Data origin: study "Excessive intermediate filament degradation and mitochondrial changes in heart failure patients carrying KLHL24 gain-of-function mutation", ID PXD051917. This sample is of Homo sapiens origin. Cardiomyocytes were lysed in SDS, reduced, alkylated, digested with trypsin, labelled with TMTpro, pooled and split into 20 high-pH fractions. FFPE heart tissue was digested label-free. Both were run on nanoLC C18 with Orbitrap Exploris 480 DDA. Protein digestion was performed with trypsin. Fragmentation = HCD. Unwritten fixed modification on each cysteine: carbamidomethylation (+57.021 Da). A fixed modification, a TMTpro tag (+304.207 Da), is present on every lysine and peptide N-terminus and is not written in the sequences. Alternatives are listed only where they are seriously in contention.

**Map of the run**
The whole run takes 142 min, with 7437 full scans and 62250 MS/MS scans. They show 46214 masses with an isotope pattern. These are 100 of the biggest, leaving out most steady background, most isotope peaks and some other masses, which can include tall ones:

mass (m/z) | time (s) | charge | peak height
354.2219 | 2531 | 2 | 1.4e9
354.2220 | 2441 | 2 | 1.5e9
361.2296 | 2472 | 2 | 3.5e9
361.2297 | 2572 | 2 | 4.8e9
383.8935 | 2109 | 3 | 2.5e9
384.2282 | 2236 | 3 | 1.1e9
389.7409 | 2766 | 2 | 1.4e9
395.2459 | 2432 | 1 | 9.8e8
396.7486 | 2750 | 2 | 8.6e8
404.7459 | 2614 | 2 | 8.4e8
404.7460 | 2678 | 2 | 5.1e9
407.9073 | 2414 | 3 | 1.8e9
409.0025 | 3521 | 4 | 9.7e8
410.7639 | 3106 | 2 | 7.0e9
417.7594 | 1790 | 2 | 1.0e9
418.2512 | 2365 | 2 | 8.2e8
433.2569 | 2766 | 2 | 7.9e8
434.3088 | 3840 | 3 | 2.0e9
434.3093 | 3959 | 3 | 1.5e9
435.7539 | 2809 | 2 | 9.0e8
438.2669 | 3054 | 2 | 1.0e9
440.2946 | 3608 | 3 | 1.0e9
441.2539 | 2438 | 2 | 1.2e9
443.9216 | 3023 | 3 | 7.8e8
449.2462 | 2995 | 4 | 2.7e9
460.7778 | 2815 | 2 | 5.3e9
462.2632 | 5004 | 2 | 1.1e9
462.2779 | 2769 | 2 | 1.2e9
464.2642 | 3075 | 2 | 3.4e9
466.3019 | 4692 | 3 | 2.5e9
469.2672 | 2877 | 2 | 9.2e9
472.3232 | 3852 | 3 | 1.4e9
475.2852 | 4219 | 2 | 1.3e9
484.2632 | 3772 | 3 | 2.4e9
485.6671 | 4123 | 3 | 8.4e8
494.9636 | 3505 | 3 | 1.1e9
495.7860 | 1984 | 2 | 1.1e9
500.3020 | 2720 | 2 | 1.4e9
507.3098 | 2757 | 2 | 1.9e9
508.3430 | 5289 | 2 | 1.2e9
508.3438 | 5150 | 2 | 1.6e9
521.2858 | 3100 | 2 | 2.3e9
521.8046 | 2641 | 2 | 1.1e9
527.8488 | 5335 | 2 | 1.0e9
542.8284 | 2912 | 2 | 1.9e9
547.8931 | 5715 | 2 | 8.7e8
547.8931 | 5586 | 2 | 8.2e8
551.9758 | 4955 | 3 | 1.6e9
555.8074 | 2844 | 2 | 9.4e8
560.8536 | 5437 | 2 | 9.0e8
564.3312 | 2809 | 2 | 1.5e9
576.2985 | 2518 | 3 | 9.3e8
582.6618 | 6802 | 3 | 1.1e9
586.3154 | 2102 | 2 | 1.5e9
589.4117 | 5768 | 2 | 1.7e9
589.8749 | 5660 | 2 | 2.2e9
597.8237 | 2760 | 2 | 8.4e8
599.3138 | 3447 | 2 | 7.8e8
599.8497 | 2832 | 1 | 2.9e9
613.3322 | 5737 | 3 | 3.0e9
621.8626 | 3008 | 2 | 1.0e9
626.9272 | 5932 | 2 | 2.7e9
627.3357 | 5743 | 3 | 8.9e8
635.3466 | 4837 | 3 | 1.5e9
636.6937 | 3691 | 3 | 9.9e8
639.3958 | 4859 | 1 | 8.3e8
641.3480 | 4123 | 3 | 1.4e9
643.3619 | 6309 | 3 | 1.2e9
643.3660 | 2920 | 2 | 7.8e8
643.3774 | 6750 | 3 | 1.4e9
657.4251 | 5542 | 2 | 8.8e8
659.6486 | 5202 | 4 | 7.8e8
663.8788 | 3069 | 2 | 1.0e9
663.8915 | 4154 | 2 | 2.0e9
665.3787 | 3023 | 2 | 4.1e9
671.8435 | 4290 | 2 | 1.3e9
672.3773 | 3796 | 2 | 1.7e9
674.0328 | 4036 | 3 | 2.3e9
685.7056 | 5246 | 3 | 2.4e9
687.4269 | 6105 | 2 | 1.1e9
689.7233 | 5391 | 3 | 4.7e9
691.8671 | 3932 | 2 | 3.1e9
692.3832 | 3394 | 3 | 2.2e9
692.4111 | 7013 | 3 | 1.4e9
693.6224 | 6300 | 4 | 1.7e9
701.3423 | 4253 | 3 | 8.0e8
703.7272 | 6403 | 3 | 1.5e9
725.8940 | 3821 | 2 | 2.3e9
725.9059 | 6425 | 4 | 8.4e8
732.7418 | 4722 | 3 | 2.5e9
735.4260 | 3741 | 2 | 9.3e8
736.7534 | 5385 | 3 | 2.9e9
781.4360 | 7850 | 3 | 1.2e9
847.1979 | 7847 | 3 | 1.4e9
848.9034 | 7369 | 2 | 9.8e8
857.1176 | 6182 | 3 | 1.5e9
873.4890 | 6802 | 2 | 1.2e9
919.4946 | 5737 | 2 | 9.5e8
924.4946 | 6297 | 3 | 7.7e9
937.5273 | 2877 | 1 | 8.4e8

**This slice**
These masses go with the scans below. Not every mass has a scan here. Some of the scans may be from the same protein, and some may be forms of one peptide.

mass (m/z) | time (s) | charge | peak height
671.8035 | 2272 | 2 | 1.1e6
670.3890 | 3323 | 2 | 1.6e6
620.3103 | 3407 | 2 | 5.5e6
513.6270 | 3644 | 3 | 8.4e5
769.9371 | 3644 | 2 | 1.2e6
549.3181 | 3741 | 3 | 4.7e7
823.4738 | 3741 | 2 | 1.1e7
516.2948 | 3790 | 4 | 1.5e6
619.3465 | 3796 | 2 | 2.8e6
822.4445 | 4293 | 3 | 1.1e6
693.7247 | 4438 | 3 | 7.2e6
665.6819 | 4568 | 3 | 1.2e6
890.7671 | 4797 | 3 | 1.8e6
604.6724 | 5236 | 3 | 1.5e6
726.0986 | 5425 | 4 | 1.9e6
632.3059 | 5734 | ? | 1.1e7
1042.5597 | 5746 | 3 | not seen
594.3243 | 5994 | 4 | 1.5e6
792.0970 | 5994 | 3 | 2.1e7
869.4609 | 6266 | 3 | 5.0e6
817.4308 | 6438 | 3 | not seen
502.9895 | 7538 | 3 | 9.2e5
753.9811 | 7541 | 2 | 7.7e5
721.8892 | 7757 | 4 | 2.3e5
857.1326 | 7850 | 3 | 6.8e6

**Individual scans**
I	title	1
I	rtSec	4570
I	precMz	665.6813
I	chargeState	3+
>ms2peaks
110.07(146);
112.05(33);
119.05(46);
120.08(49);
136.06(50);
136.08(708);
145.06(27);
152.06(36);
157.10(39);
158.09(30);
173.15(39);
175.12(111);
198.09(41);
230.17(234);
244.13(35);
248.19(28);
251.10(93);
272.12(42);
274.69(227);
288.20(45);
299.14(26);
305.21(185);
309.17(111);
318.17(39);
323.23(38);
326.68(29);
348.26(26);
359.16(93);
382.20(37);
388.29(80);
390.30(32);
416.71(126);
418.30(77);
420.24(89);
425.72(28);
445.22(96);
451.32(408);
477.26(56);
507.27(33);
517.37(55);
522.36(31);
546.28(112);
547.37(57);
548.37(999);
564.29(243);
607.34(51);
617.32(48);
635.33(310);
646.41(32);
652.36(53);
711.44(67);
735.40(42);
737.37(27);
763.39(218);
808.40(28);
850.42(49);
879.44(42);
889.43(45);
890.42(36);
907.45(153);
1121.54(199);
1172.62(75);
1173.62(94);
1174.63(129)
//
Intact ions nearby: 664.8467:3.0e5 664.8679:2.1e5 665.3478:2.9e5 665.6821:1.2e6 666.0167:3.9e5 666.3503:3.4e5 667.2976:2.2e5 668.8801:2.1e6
Assignment: DGSAQSGVDYYPK
Posterior probability: 99%
From: Extracellular matrix organizing protein FRAS1 (FRAS1, Q86XX4)
What each peak is: 451.32 is y1; 548.37 is y2; 274.69 is y2^2; 711.44 is y3; 420.24 is b1; 477.26 is b2; 564.29 is b3; 635.33 is b4; 763.39 is b5; 850.42 is b6; 907.45 is b7; 1121.54 is b9; 546.28 is b3-18; 617.32 is b4-18; 889.43 is b7-18; 890.42 is b7-17; 607.34 is a4; 735.40 is a5; 145.06 is int(GS); 157.10 is int(GV); 244.13 is int(SGV); 272.12 is int(GVD); 359.16 is int(SGVD); 136.08 is Imm-Y; 305.21 is cleaved tag

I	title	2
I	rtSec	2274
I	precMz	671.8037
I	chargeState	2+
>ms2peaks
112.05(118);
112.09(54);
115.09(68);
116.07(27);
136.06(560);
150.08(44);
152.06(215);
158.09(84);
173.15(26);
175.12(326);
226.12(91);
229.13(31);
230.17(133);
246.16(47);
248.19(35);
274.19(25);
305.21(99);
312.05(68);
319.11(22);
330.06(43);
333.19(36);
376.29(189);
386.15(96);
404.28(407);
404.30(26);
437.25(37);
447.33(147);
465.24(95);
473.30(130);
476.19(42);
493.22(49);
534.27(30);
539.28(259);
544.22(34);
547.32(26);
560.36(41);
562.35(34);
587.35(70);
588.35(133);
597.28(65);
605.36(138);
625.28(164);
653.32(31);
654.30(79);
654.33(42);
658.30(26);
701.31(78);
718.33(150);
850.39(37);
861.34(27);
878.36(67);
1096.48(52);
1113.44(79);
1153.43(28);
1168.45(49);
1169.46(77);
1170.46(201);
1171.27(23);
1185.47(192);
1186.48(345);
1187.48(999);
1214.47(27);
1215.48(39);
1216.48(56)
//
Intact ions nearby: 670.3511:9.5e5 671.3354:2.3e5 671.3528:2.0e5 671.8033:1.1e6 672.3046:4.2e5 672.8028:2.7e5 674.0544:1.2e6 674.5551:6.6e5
Assignment: CCPQCSAR
Posterior probability: 99%
From: Extracellular matrix organizing protein FRAS1 (FRAS1, Q86XX4)
What each peak is: 175.12 is y1; 246.16 is y2; 333.19 is y3; 493.22 is y4; 718.33 is y6; 878.36 is y7; 465.24 is b1; 625.28 is b2; 850.39 is b4; 158.09 is y1-17; 229.13 is y2-17; 476.19 is y4-17; 701.31 is y6-17; 861.34 is y7-17; 437.25 is a1; 597.28 is a2; 112.09 is Imm-R-17; 305.21 is cleaved tag

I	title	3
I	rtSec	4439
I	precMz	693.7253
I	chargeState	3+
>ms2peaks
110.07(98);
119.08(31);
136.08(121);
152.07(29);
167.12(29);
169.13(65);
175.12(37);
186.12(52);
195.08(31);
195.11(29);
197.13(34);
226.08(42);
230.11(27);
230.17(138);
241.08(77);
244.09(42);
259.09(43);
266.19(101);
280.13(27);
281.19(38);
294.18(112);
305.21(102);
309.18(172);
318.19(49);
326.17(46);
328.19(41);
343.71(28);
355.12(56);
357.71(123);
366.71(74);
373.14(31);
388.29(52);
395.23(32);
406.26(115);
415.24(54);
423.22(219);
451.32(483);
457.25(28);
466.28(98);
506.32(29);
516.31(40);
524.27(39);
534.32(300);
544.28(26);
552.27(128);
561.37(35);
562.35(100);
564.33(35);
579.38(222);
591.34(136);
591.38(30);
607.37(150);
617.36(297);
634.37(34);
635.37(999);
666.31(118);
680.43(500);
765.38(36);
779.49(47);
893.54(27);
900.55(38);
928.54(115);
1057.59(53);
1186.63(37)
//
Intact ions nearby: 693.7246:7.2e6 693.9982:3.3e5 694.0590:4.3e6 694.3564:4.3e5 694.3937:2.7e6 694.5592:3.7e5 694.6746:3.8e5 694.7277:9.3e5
Assignment: TQTPPVEENVTQK
Posterior probability: 99%
From: tRNA N(3)-cytidine methyltransferase METTL2B (METTL2B, Q6P1Q9)
What each peak is: 451.32 is y1; 579.38 is y2; 680.43 is y3; 779.49 is y4; 893.54 is y5; 406.26 is b1; 534.32 is b2; 635.37 is b3; 928.54 is b6; 1057.59 is b7; 1186.63 is b8; 561.37 is y2-18; 562.35 is y2-17; 516.31 is b2-18; 617.36 is b3-18; 506.32 is a2; 607.37 is a3; 900.55 is a6; 167.12 is int(PP-28); 169.13 is int(PV-28); 195.11 is int(PP); 197.13 is int(PV); 226.08 is int(EN-18); 230.11 is int(QT); 241.08 is int(EE-18); 244.09 is int(EN); 259.09 is int(EE); 294.18 is int(PPV); 326.17 is int(PVE); 355.12 is int(EEN-18); 373.14 is int(EEN); 395.23 is int(TPPV); 423.22 is int(PPVE); 552.27 is int(PPVEE); 666.31 is int(PPVEEN); 305.21 is cleaved tag

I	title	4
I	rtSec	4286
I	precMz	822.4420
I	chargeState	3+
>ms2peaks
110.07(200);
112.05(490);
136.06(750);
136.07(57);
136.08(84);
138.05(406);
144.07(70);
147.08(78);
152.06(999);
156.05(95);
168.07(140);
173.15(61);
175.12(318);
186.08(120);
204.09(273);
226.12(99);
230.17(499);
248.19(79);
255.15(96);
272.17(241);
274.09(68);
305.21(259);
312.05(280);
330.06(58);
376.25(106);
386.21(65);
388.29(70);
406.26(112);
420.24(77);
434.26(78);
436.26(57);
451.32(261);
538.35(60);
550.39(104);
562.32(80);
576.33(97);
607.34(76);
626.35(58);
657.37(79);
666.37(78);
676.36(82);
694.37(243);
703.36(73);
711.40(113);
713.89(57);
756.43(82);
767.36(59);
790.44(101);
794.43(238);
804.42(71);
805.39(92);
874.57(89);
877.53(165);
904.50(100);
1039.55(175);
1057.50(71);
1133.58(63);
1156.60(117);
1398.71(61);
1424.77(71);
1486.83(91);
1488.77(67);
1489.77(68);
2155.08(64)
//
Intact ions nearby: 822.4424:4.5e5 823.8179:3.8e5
Assignment: TDKDTEQPGEVSALGPGR
Posterior probability: 85%
From: Voltage-gated inwardly rectifying potassium channel KCNH2 (KCNH2, Q12809)
What each peak is: 175.12 is y1; 386.21 is y4; 657.37 is y7; 756.43 is y8; 1039.55 is y11; 406.26 is b1; 713.89 is b7^2; 576.33 is b5-18^2; 305.21 is cleaved tag

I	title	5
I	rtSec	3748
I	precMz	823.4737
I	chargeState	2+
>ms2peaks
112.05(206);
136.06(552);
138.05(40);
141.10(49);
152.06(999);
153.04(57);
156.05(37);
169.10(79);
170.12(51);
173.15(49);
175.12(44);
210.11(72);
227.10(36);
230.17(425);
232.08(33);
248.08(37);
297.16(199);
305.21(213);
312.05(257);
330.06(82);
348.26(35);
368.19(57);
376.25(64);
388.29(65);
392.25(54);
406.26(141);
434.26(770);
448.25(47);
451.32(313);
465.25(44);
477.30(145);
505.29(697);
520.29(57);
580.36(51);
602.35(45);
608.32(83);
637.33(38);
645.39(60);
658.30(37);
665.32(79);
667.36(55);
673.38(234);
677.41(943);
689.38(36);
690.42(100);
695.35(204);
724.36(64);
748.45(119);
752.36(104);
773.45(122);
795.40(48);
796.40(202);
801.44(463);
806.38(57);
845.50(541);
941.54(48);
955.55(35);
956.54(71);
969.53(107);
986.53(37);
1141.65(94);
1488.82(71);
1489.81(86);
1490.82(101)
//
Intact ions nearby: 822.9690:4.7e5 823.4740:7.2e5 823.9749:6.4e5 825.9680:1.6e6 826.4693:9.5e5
Assignment: EAPAQPAPEK
Posterior probability: 99%
From: Splicing factor 3A subunit 2 (SF3A2, Q15428)
What each peak is: 451.32 is y1; 580.36 is y2; 677.41 is y3; 748.45 is y4; 845.50 is y5; 1141.65 is y8; 434.26 is b1; 505.29 is b2; 602.35 is b3; 673.38 is b4; 801.44 is b5; 969.53 is b7; 955.55 is y6-18; 956.54 is y6-17; 406.26 is a1; 477.30 is a2; 645.39 is a4; 773.45 is a5; 941.54 is a7; 141.10 is int(AP-28); 169.10 is int(AP); 227.10 is int(PE); 297.16 is int(PAQ); 368.19 is int(APAQ); 465.25 is int(PAQPA); 305.21 is cleaved tag

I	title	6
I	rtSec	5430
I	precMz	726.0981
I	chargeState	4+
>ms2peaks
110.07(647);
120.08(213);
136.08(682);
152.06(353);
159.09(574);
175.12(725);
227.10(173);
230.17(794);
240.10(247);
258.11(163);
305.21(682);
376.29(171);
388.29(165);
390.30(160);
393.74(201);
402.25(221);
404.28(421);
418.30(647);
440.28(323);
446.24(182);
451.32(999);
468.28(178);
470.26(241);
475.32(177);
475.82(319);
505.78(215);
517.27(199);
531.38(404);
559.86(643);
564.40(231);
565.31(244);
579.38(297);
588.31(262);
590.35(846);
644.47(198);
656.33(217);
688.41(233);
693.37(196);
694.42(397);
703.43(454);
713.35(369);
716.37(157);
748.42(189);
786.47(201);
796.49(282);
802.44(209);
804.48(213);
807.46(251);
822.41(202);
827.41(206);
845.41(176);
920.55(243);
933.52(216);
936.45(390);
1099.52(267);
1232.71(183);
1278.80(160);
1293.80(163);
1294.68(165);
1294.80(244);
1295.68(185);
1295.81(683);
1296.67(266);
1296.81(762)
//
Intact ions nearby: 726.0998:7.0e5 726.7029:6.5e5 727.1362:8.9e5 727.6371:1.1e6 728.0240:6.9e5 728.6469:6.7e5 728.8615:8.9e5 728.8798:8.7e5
Assignment: VFHHNAWDNVEWSEEQAAAAER as its M+1 isotope
Posterior probability: 99%
From: tRNA N(3)-cytidine methyltransferase METTL2B (METTL2B, Q6P1Q9) (or a close relative)
What each peak is: 175.12 is y1; 446.24 is y4; 517.27 is y5; 588.31 is y6; 716.37 is y7; 845.41 is y8; 404.28 is b1; 688.41 is b3; 470.26 is b5^2; 505.78 is b6^2; 656.33 is b8^2; 713.35 is b9^2; 827.41 is b11^2; 807.46 is b4-18; 376.29 is a1; 110.07 is Imm-H; 120.08 is Imm-F; 159.09 is Imm-W; 305.21 is cleaved tag

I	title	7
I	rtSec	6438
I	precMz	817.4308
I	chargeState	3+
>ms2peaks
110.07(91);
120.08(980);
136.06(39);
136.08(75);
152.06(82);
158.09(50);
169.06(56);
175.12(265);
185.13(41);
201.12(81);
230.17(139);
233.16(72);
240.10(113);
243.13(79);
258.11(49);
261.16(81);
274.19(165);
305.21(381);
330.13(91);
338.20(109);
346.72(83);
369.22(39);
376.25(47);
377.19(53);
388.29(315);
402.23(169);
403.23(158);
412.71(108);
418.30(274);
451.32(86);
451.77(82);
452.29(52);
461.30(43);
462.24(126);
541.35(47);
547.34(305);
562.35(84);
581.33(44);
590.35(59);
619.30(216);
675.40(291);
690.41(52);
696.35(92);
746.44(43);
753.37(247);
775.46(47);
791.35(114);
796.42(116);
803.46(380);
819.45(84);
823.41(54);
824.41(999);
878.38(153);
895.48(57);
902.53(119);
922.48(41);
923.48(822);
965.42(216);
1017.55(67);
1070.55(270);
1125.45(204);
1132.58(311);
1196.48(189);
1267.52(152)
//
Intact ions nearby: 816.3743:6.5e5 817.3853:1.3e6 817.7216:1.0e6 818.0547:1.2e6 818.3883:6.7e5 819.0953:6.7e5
Assignment: AVDADTEAESVTFTIVQPPR
Posterior probability: 45%
From: Extracellular matrix organizing protein FRAS1 (FRAS1, Q86XX4), if the peptide is right
What each peak is: 175.12 is y1; 369.22 is y3; 376.25 is b1; 590.35 is b3; 158.09 is y1-17; 562.35 is a3; 120.08 is Imm-F; 305.21 is cleaved tag
Likely interfering peptide: FEDGAVFLAACSSGDTDEVR, charge 3, m/z 817.39; its peaks: 274.19 is y2; 403.23 is y3; 581.33 is b2; 619.30 is y5; 696.35 is b3; 753.37 is b4; 791.35 is y7; 824.41 is b5; 878.38 is y8; 923.48 is b6; 965.42 is y9; 1070.55 is b7; 1125.45 is y10; 1196.48 is y11; 1267.52 is y12

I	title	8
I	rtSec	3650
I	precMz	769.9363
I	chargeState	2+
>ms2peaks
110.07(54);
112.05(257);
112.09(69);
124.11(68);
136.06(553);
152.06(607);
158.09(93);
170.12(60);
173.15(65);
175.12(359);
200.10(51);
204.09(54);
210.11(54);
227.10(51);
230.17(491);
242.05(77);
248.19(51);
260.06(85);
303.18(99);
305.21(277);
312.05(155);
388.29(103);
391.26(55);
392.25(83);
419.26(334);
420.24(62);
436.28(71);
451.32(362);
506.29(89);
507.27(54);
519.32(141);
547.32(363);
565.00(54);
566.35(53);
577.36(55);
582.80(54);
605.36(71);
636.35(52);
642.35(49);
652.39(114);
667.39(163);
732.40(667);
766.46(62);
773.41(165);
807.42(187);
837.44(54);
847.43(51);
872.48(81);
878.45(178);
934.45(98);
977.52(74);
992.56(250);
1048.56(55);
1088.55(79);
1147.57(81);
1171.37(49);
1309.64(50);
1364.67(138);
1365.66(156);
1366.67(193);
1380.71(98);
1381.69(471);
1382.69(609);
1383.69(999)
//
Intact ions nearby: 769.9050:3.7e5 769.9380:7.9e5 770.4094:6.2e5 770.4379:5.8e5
Assignment: NQPEVTDK
Posterior probability: 99%
From: Extracellular matrix organizing protein FRAS1 (FRAS1, Q86XX4)
What each peak is: 451.32 is y1; 566.35 is y2; 667.39 is y3; 766.46 is y4; 992.56 is y6; 419.26 is b1; 547.32 is b2; 773.41 is b4; 872.48 is b5; 1088.55 is b7; 391.26 is a1; 519.32 is a2; 305.21 is cleaved tag

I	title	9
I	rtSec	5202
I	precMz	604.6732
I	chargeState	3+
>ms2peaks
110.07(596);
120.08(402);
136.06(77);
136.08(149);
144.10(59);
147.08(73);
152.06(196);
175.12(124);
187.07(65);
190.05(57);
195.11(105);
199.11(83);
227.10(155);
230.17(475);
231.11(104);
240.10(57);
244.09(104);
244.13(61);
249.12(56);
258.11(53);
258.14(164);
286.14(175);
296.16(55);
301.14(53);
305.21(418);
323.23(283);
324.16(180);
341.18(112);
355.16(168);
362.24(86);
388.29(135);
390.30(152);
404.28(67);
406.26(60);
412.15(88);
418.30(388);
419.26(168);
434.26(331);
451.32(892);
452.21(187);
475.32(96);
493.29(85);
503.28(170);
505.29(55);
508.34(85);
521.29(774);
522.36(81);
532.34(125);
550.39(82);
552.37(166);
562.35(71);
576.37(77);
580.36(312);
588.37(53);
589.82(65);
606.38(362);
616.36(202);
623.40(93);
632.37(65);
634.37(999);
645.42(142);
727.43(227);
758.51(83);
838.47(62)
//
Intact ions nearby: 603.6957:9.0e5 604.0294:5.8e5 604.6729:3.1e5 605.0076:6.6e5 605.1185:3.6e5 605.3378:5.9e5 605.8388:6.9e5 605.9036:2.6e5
Assignment: ESLPPEQFEK
Posterior probability: 99%
From: Peroxisomal biogenesis factor 19 (PEX19, P40855)
What each peak is: 451.32 is y1; 580.36 is y2; 727.43 is y3; 589.82 is y7^2; 434.26 is b1; 521.29 is b2; 634.37 is b3; 562.35 is y2-18; 838.47 is y4-17; 503.28 is b2-18; 616.36 is b3-18; 406.26 is a1; 493.29 is a2; 606.38 is a3; 195.11 is int(PP); 199.11 is int(PE-28); 227.10 is int(PE); 240.10 is int(EQ-18); 258.11 is int(EQ); 324.16 is int(PPE); 355.16 is int(PEQ); 452.21 is int(PPEQ); 120.08 is Imm-F; 305.21 is cleaved tag

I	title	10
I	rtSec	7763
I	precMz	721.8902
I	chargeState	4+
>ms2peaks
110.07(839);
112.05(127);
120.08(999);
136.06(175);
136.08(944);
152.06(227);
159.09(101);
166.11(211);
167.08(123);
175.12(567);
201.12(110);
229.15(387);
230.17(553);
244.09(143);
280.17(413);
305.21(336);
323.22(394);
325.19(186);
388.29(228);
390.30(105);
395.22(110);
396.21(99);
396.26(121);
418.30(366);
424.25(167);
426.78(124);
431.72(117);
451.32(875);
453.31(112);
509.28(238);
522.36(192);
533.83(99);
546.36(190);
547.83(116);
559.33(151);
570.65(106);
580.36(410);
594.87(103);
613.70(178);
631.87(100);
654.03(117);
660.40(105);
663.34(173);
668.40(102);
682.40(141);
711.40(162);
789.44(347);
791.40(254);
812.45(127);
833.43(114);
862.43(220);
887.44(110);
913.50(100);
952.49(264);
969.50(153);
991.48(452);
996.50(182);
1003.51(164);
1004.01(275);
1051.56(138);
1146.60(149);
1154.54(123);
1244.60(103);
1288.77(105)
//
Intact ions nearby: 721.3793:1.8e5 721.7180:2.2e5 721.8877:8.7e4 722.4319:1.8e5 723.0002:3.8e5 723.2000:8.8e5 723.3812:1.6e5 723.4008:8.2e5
Assignment: none found

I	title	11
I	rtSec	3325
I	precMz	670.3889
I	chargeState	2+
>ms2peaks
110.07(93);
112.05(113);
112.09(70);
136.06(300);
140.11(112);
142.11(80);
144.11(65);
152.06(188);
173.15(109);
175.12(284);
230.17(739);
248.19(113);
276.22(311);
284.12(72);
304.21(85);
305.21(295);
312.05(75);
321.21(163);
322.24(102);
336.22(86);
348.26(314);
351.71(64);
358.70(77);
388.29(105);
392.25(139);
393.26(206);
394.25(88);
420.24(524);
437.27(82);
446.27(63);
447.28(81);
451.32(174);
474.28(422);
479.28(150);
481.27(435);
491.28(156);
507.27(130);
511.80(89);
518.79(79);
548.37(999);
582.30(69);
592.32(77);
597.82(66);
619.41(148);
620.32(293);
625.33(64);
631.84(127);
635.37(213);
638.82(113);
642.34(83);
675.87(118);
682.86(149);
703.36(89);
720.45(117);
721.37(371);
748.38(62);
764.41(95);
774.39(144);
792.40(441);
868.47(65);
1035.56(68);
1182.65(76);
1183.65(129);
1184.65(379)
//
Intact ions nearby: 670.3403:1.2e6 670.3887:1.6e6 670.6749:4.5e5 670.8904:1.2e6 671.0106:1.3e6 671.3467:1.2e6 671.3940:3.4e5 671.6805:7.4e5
Assignment: DAETAPK
Posterior probability: 99%
From: Extracellular matrix organizing protein FRAS1 (FRAS1, Q86XX4)
What each peak is: 451.32 is y1; 548.37 is y2; 619.41 is y3; 720.45 is y4; 420.24 is b1; 491.28 is b2; 620.32 is b3; 721.37 is b4; 792.40 is b5; 703.36 is b4-18; 774.39 is b5-18; 392.25 is a1; 592.32 is a3; 764.41 is a5; 305.21 is cleaved tag

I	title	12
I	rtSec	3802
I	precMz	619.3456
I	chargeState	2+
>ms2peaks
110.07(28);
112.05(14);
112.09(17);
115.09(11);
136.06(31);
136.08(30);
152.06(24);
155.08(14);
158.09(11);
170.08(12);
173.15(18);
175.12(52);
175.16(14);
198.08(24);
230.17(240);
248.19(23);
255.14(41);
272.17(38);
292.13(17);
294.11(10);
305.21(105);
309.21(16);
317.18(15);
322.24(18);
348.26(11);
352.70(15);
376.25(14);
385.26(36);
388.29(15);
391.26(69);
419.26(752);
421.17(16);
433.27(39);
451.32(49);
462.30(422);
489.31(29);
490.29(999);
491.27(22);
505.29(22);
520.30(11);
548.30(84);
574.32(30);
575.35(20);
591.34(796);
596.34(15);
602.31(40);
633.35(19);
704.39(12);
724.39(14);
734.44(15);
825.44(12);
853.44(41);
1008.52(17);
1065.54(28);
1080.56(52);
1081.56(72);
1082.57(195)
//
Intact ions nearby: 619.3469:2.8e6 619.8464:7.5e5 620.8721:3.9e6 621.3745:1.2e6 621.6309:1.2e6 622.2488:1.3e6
Assignment: QYQELPR
Posterior probability: 90%
From: Voltage-gated inwardly rectifying potassium channel KCNH2 (KCNH2, Q12809)
What each peak is: 175.12 is y1; 272.17 is y2; 385.26 is y3; 433.27 is b1; 596.34 is b2; 724.39 is b3; 853.44 is b4; 158.09 is y1-17; 255.14 is y2-17; 825.44 is a4; 112.09 is Imm-R-17; 136.08 is Imm-Y; 305.21 is cleaved tag

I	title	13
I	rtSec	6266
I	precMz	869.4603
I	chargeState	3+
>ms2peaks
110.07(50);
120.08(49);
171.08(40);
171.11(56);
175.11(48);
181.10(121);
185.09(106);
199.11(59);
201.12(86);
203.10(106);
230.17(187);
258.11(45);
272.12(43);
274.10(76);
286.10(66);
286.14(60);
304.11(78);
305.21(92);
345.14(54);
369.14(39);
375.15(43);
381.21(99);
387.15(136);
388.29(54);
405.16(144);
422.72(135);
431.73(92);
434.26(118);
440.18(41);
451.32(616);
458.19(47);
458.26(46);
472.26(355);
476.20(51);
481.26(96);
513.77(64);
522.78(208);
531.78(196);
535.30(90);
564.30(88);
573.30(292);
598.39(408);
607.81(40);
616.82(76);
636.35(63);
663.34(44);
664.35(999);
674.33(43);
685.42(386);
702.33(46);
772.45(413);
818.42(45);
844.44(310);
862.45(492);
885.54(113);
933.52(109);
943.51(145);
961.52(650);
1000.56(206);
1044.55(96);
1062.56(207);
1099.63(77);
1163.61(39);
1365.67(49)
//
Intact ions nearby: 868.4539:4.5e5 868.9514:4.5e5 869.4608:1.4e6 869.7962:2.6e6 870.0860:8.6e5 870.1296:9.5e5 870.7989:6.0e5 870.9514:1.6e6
Assignment: ETEPTVTTSDAAVDLSSFK
Posterior probability: 99%
From: Multiple PDZ domain protein (MPDZ, O75970)
What each peak is: 451.32 is y1; 598.39 is y2; 685.42 is y3; 772.45 is y4; 885.54 is y5; 1000.56 is y6; 1099.63 is y7; 434.26 is b1; 535.30 is b2; 664.35 is b3; 862.45 is b5; 961.52 is b6; 1062.56 is b7; 1163.61 is b8; 1365.67 is b10; 844.44 is b5-18; 943.51 is b6-18; 1044.55 is b7-18; 636.35 is a3; 933.52 is a6; 171.11 is int(AV); 175.11 is int(TT-28); 181.10 is int(PT-18); 185.09 is int(TT-18); 199.11 is int(PT); 201.12 is int(TV); 203.10 is int(TT); 258.11 is int(DAA); 274.10 is int(SDA); 286.10 is int(TSD-18); 286.14 is int(AVD); 304.11 is int(TSD); 345.14 is int(SDAA); 375.15 is int(TSDA); 405.16 is int(TTSD); 120.08 is Imm-F; 305.21 is cleaved tag

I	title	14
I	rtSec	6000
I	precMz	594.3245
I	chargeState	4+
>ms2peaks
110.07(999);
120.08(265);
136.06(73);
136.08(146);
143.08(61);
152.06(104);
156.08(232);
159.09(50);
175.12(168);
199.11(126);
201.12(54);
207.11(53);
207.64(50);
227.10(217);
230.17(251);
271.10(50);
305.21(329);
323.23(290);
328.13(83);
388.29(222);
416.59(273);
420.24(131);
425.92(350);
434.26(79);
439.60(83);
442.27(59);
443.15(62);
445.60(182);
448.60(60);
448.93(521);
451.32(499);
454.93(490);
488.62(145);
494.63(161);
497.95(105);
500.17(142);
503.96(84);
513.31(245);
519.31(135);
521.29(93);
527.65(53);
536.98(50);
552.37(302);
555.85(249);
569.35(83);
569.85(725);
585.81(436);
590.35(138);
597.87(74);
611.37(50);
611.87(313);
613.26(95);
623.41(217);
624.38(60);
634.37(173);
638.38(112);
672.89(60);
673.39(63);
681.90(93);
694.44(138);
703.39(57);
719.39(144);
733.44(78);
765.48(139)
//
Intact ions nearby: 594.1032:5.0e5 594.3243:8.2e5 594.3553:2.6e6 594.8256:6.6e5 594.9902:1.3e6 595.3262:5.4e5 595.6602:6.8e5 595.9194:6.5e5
Assignment: DVAEAKPELSLLGDGDH
Posterior probability: 99%
From: Isoamyl acetate-hydrolyzing esterase 1 homolog (IAH1, Q2TAA2)
What each peak is: 156.08 is y1; 271.10 is y2; 328.13 is y3; 443.15 is y4; 500.17 is y5; 613.26 is y6; 420.24 is b1; 519.31 is b2; 590.35 is b3; 719.39 is b4; 611.87 is b6^2; 110.07 is Imm-H; 305.21 is cleaved tag

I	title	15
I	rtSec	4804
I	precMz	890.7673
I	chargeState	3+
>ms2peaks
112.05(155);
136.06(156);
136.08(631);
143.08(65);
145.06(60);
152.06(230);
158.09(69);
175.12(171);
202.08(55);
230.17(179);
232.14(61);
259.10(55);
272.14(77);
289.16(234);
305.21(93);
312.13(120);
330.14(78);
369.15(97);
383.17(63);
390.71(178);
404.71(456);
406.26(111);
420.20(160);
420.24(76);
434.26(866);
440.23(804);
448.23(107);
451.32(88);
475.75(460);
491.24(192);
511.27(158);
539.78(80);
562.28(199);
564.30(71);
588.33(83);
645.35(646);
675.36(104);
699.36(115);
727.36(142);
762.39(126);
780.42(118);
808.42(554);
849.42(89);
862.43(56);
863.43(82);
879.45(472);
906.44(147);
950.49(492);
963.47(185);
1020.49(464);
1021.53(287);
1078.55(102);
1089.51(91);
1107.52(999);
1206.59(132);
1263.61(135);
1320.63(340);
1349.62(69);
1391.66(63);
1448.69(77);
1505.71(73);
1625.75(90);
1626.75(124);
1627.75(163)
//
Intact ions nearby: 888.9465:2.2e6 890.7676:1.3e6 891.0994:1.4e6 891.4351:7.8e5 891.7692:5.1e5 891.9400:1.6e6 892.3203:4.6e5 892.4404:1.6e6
Assignment: EPGGYAAAGSGGAGGVSGGGSSLAAMGGR
Posterior probability: 99%
From: Transcription factor GATA-6 (GATA6, Q92908)
What each peak is: 175.12 is y1; 232.14 is y2; 289.16 is y3; 420.20 is y4; 491.24 is y5; 562.28 is y6; 675.36 is y7; 762.39 is y8; 849.42 is y9; 906.44 is y10; 963.47 is y11; 1020.49 is y12; 1107.52 is y13; 1206.59 is y14; 1263.61 is y15; 1320.63 is y16; 1391.66 is y17; 1448.69 is y18; 1505.71 is y19; 434.26 is b1; 588.33 is b3; 645.35 is b4; 808.42 is b5; 879.45 is b6; 950.49 is b7; 1021.53 is b8; 1078.55 is b9; 158.09 is y1-17; 272.14 is y3-17; 1089.51 is y13-18; 406.26 is a1; 780.42 is a5; 143.08 is int(AA); 145.06 is int(GS); 202.08 is int(GSG); 259.10 is int(GSGG); 136.08 is Imm-Y; 305.21 is cleaved tag

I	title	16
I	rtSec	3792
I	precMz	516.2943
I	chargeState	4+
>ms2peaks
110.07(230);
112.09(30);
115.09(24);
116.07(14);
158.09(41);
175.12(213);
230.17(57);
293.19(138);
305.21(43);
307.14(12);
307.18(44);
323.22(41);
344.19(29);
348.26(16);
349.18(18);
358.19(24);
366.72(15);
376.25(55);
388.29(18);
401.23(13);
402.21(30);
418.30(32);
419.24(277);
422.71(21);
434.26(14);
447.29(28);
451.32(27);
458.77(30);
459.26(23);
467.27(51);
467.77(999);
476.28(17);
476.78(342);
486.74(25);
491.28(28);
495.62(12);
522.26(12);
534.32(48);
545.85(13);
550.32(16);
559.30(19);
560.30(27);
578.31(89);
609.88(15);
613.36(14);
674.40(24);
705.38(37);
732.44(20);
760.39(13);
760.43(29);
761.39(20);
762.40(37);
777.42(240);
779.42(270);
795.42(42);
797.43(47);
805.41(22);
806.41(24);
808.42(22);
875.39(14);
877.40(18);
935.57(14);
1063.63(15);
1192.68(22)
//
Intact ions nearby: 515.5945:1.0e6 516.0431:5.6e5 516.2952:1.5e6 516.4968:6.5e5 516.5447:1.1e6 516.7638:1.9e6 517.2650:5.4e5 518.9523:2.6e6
Assignment: DASHEQAVEAIRK
Posterior probability: 98%
From: Multiple PDZ domain protein (MPDZ, O75970)
What each peak is: 451.32 is y1; 545.85 is y7^2; 609.88 is y8^2; 674.40 is y9^2; 495.62 is y10^3; 491.28 is b2; 578.31 is b3; 358.19 is b4^2; 422.71 is b5^2; 486.74 is b6^2; 522.26 is b7^2; 560.30 is b3-18; 349.18 is b4-18^2; 550.32 is a3; 110.07 is Imm-H; 112.09 is Imm-R-17; 305.21 is cleaved tag

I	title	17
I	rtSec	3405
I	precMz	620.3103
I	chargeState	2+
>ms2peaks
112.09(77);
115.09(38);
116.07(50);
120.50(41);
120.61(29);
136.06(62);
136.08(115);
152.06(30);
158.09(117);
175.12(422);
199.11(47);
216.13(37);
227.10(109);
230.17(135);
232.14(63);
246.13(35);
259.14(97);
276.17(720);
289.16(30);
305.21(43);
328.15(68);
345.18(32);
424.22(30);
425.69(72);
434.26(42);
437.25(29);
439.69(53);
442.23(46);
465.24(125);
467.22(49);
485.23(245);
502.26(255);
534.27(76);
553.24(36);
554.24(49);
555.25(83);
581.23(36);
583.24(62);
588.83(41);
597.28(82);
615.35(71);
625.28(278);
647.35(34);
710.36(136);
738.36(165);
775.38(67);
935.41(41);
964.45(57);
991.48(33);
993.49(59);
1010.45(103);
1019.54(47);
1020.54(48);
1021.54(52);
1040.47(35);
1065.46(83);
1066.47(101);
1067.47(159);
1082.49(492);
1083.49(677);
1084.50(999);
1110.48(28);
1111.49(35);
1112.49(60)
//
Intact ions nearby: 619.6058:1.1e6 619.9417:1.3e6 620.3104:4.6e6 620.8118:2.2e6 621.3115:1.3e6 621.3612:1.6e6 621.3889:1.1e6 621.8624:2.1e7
Assignment: CCIPETR
Posterior probability: 98%
From: Neurolysin, mitochondrial (NLN, Q9BYT8)
What each peak is: 175.12 is y1; 276.17 is y2; 502.26 is y4; 615.35 is y5; 775.38 is y6; 465.24 is b1; 625.28 is b2; 738.36 is b3; 964.45 is b5; 158.09 is y1-17; 259.14 is y2-17; 485.23 is y4-17; 437.25 is a1; 597.28 is a2; 710.36 is a3; 328.15 is int(PET); 112.09 is Imm-R-17; 305.21 is cleaved tag

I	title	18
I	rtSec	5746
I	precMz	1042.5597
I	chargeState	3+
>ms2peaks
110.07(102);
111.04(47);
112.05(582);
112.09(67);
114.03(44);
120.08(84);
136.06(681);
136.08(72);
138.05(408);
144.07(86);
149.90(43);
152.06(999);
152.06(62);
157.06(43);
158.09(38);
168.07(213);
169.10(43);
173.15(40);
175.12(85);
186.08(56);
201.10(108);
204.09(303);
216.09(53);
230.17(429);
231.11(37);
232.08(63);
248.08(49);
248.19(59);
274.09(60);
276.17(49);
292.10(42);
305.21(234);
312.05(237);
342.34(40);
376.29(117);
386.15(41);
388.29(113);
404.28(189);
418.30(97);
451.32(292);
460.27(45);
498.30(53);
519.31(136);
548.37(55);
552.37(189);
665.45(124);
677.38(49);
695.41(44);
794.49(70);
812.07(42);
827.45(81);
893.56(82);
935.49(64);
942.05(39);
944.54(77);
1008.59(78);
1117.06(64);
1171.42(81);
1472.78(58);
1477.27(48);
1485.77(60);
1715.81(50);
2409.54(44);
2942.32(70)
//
Assignment: VDASTQKGEESETFDVELTK
Posterior probability: 99%
From: Multiple PDZ domain protein (MPDZ, O75970)
What each peak is: 451.32 is y1; 552.37 is y2; 665.45 is y3; 794.49 is y4; 893.56 is y5; 1008.59 is y6; 1472.78 is y10; 404.28 is b1; 519.31 is b2; 677.38 is b4; 827.45 is b10^2; 935.49 is b12^2; 1117.06 is b15^2; 376.29 is a1; 120.08 is Imm-F; 305.21 is cleaved tag

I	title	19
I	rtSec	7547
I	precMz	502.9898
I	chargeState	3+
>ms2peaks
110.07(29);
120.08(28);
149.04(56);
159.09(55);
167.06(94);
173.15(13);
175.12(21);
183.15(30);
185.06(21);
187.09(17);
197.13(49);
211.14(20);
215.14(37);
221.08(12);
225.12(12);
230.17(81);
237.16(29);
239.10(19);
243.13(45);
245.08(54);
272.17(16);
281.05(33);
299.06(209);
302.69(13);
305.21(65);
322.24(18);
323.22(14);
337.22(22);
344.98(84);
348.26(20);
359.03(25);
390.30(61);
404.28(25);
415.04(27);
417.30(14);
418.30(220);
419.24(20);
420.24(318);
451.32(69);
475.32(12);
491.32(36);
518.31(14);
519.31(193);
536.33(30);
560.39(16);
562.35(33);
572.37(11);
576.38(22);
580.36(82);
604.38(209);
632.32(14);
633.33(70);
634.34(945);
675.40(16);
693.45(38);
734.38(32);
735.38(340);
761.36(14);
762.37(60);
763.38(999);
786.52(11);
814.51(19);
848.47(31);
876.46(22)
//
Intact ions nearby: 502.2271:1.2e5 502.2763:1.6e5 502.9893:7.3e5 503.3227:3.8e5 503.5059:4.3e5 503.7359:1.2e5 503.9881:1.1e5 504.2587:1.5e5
Assignment: LWPLIEK
Posterior probability: 80%
Lower-ranked matches: LWPLLEK 15%
From: Isoamyl acetate-hydrolyzing esterase 1 homolog (IAH1, Q2TAA2) (or a close relative)
What each peak is for the first candidate: 451.32 is y1; 580.36 is y2; 693.45 is y3; 418.30 is b1; 604.38 is b2; 814.51 is b4; 562.35 is y2-18; 536.33 is y6-18^2; 390.30 is a1; 576.38 is a2; 786.52 is a4; 159.09 is Imm-W; 305.21 is cleaved tag

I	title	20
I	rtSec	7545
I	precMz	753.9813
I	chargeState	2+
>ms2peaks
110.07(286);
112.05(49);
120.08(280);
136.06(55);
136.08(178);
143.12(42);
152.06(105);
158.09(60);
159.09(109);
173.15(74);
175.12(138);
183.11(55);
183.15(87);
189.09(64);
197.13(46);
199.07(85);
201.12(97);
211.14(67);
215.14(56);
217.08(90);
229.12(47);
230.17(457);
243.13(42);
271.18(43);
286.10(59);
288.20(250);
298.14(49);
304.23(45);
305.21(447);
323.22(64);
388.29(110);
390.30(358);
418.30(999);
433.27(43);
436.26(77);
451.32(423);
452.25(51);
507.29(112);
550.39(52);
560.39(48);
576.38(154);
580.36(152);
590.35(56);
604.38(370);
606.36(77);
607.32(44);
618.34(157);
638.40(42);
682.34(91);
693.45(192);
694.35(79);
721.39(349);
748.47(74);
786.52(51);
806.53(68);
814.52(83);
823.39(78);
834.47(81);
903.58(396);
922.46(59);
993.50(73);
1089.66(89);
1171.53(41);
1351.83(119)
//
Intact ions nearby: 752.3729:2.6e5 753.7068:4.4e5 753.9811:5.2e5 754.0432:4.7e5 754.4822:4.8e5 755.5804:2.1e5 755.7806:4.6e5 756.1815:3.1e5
Assignment: LWPLIEK
Posterior probability: 80%
Lower-ranked matches: LWPLLEK 15%
From: Isoamyl acetate-hydrolyzing esterase 1 homolog (IAH1, Q2TAA2) (or a close relative)
What each peak is for the first candidate: 451.32 is y1; 580.36 is y2; 693.45 is y3; 806.53 is y4; 903.58 is y5; 1089.66 is y6; 418.30 is b1; 604.38 is b2; 814.52 is b4; 390.30 is a1; 576.38 is a2; 786.52 is a4; 159.09 is Imm-W; 305.21 is cleaved tag

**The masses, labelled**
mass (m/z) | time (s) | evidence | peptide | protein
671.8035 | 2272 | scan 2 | CCPQCSAR | FRAS1
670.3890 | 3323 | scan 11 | DAETAPK | FRAS1
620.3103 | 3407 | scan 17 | CCIPETR | NLN
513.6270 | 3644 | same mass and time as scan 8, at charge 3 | NQPEVTDK | FRAS1
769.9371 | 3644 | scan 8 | NQPEVTDK | FRAS1
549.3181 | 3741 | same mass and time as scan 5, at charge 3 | EAPAQPAPEK | SF3A2
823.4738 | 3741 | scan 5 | EAPAQPAPEK | SF3A2
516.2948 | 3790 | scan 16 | DASHEQAVEAIRK | MPDZ
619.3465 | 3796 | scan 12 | QYQELPR | KCNH2
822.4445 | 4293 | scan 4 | TDKDTEQPGEVSALGPGR | KCNH2
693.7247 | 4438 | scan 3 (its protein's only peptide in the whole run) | TQTPPVEENVTQK | METTL2B (rests on one peptide)
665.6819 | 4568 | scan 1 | DGSAQSGVDYYPK | FRAS1
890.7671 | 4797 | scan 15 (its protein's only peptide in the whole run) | EPGGYAAAGSGGAGGVSGGGSSLAAMGGR | GATA6 (rests on one peptide)
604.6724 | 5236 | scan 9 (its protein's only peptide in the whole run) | ESLPPEQFEK | PEX19 (rests on one peptide)
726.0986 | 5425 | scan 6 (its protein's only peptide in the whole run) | VFHHNAWDNVEWSEEQAAAAER as its M+1 isotope | METTL2B (or a close relative) (rests on one peptide)
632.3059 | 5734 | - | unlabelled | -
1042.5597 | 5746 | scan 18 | VDASTQKGEESETFDVELTK | MPDZ
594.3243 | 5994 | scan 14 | DVAEAKPELSLLGDGDH | IAH1
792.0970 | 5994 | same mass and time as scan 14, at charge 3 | DVAEAKPELSLLGDGDH | IAH1
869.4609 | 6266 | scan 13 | ETEPTVTTSDAAVDLSSFK | MPDZ
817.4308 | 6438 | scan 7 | AVDADTEAESVTFTIVQPPR (only a guess) | FRAS1, if the peptide is right
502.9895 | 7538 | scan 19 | LWPLIEK (I or L uncertain) | IAH1 (or a close relative)
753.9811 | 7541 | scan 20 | LWPLIEK (I or L uncertain) | IAH1 (or a close relative)
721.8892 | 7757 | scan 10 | unlabelled | -
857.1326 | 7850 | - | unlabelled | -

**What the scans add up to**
- Scans 1, 2, 8 and 11: 4 peptides of Extracellular matrix organizing protein FRAS1 (FRAS1, Q86XX4). These scans cover residues 212-219, 1622-1628, 3081-3093 and 3765-3772 of its 4008 residues. Scan 7 may belong here too.
- Scans 3 and 6: 2 peptides of tRNA N(3)-cytidine methyltransferase METTL2B (METTL2B, Q6P1Q9). These scans cover residues 31-52 and 152-164 of its 378 residues. 1 of the peptides could also come from a close relative.
- Scans 4 and 12: 2 peptides of Voltage-gated inwardly rectifying potassium channel KCNH2 (KCNH2, Q12809). These scans cover residues 895-912 and 1008-1014 of its 1159 residues.
- Scans 13, 16 and 18: 3 peptides of Multiple PDZ domain protein (MPDZ, O75970). These scans cover residues 363-382, 1218-1230 and 1461-1479 of its 2070 residues.
- Scans 14, 19 and 20: 2 peptides of Isoamyl acetate-hydrolyzing esterase 1 homolog (IAH1, Q2TAA2). These scans cover residues 212-218 and 232-248 of its 248 residues. 1 of the peptides could also come from a close relative.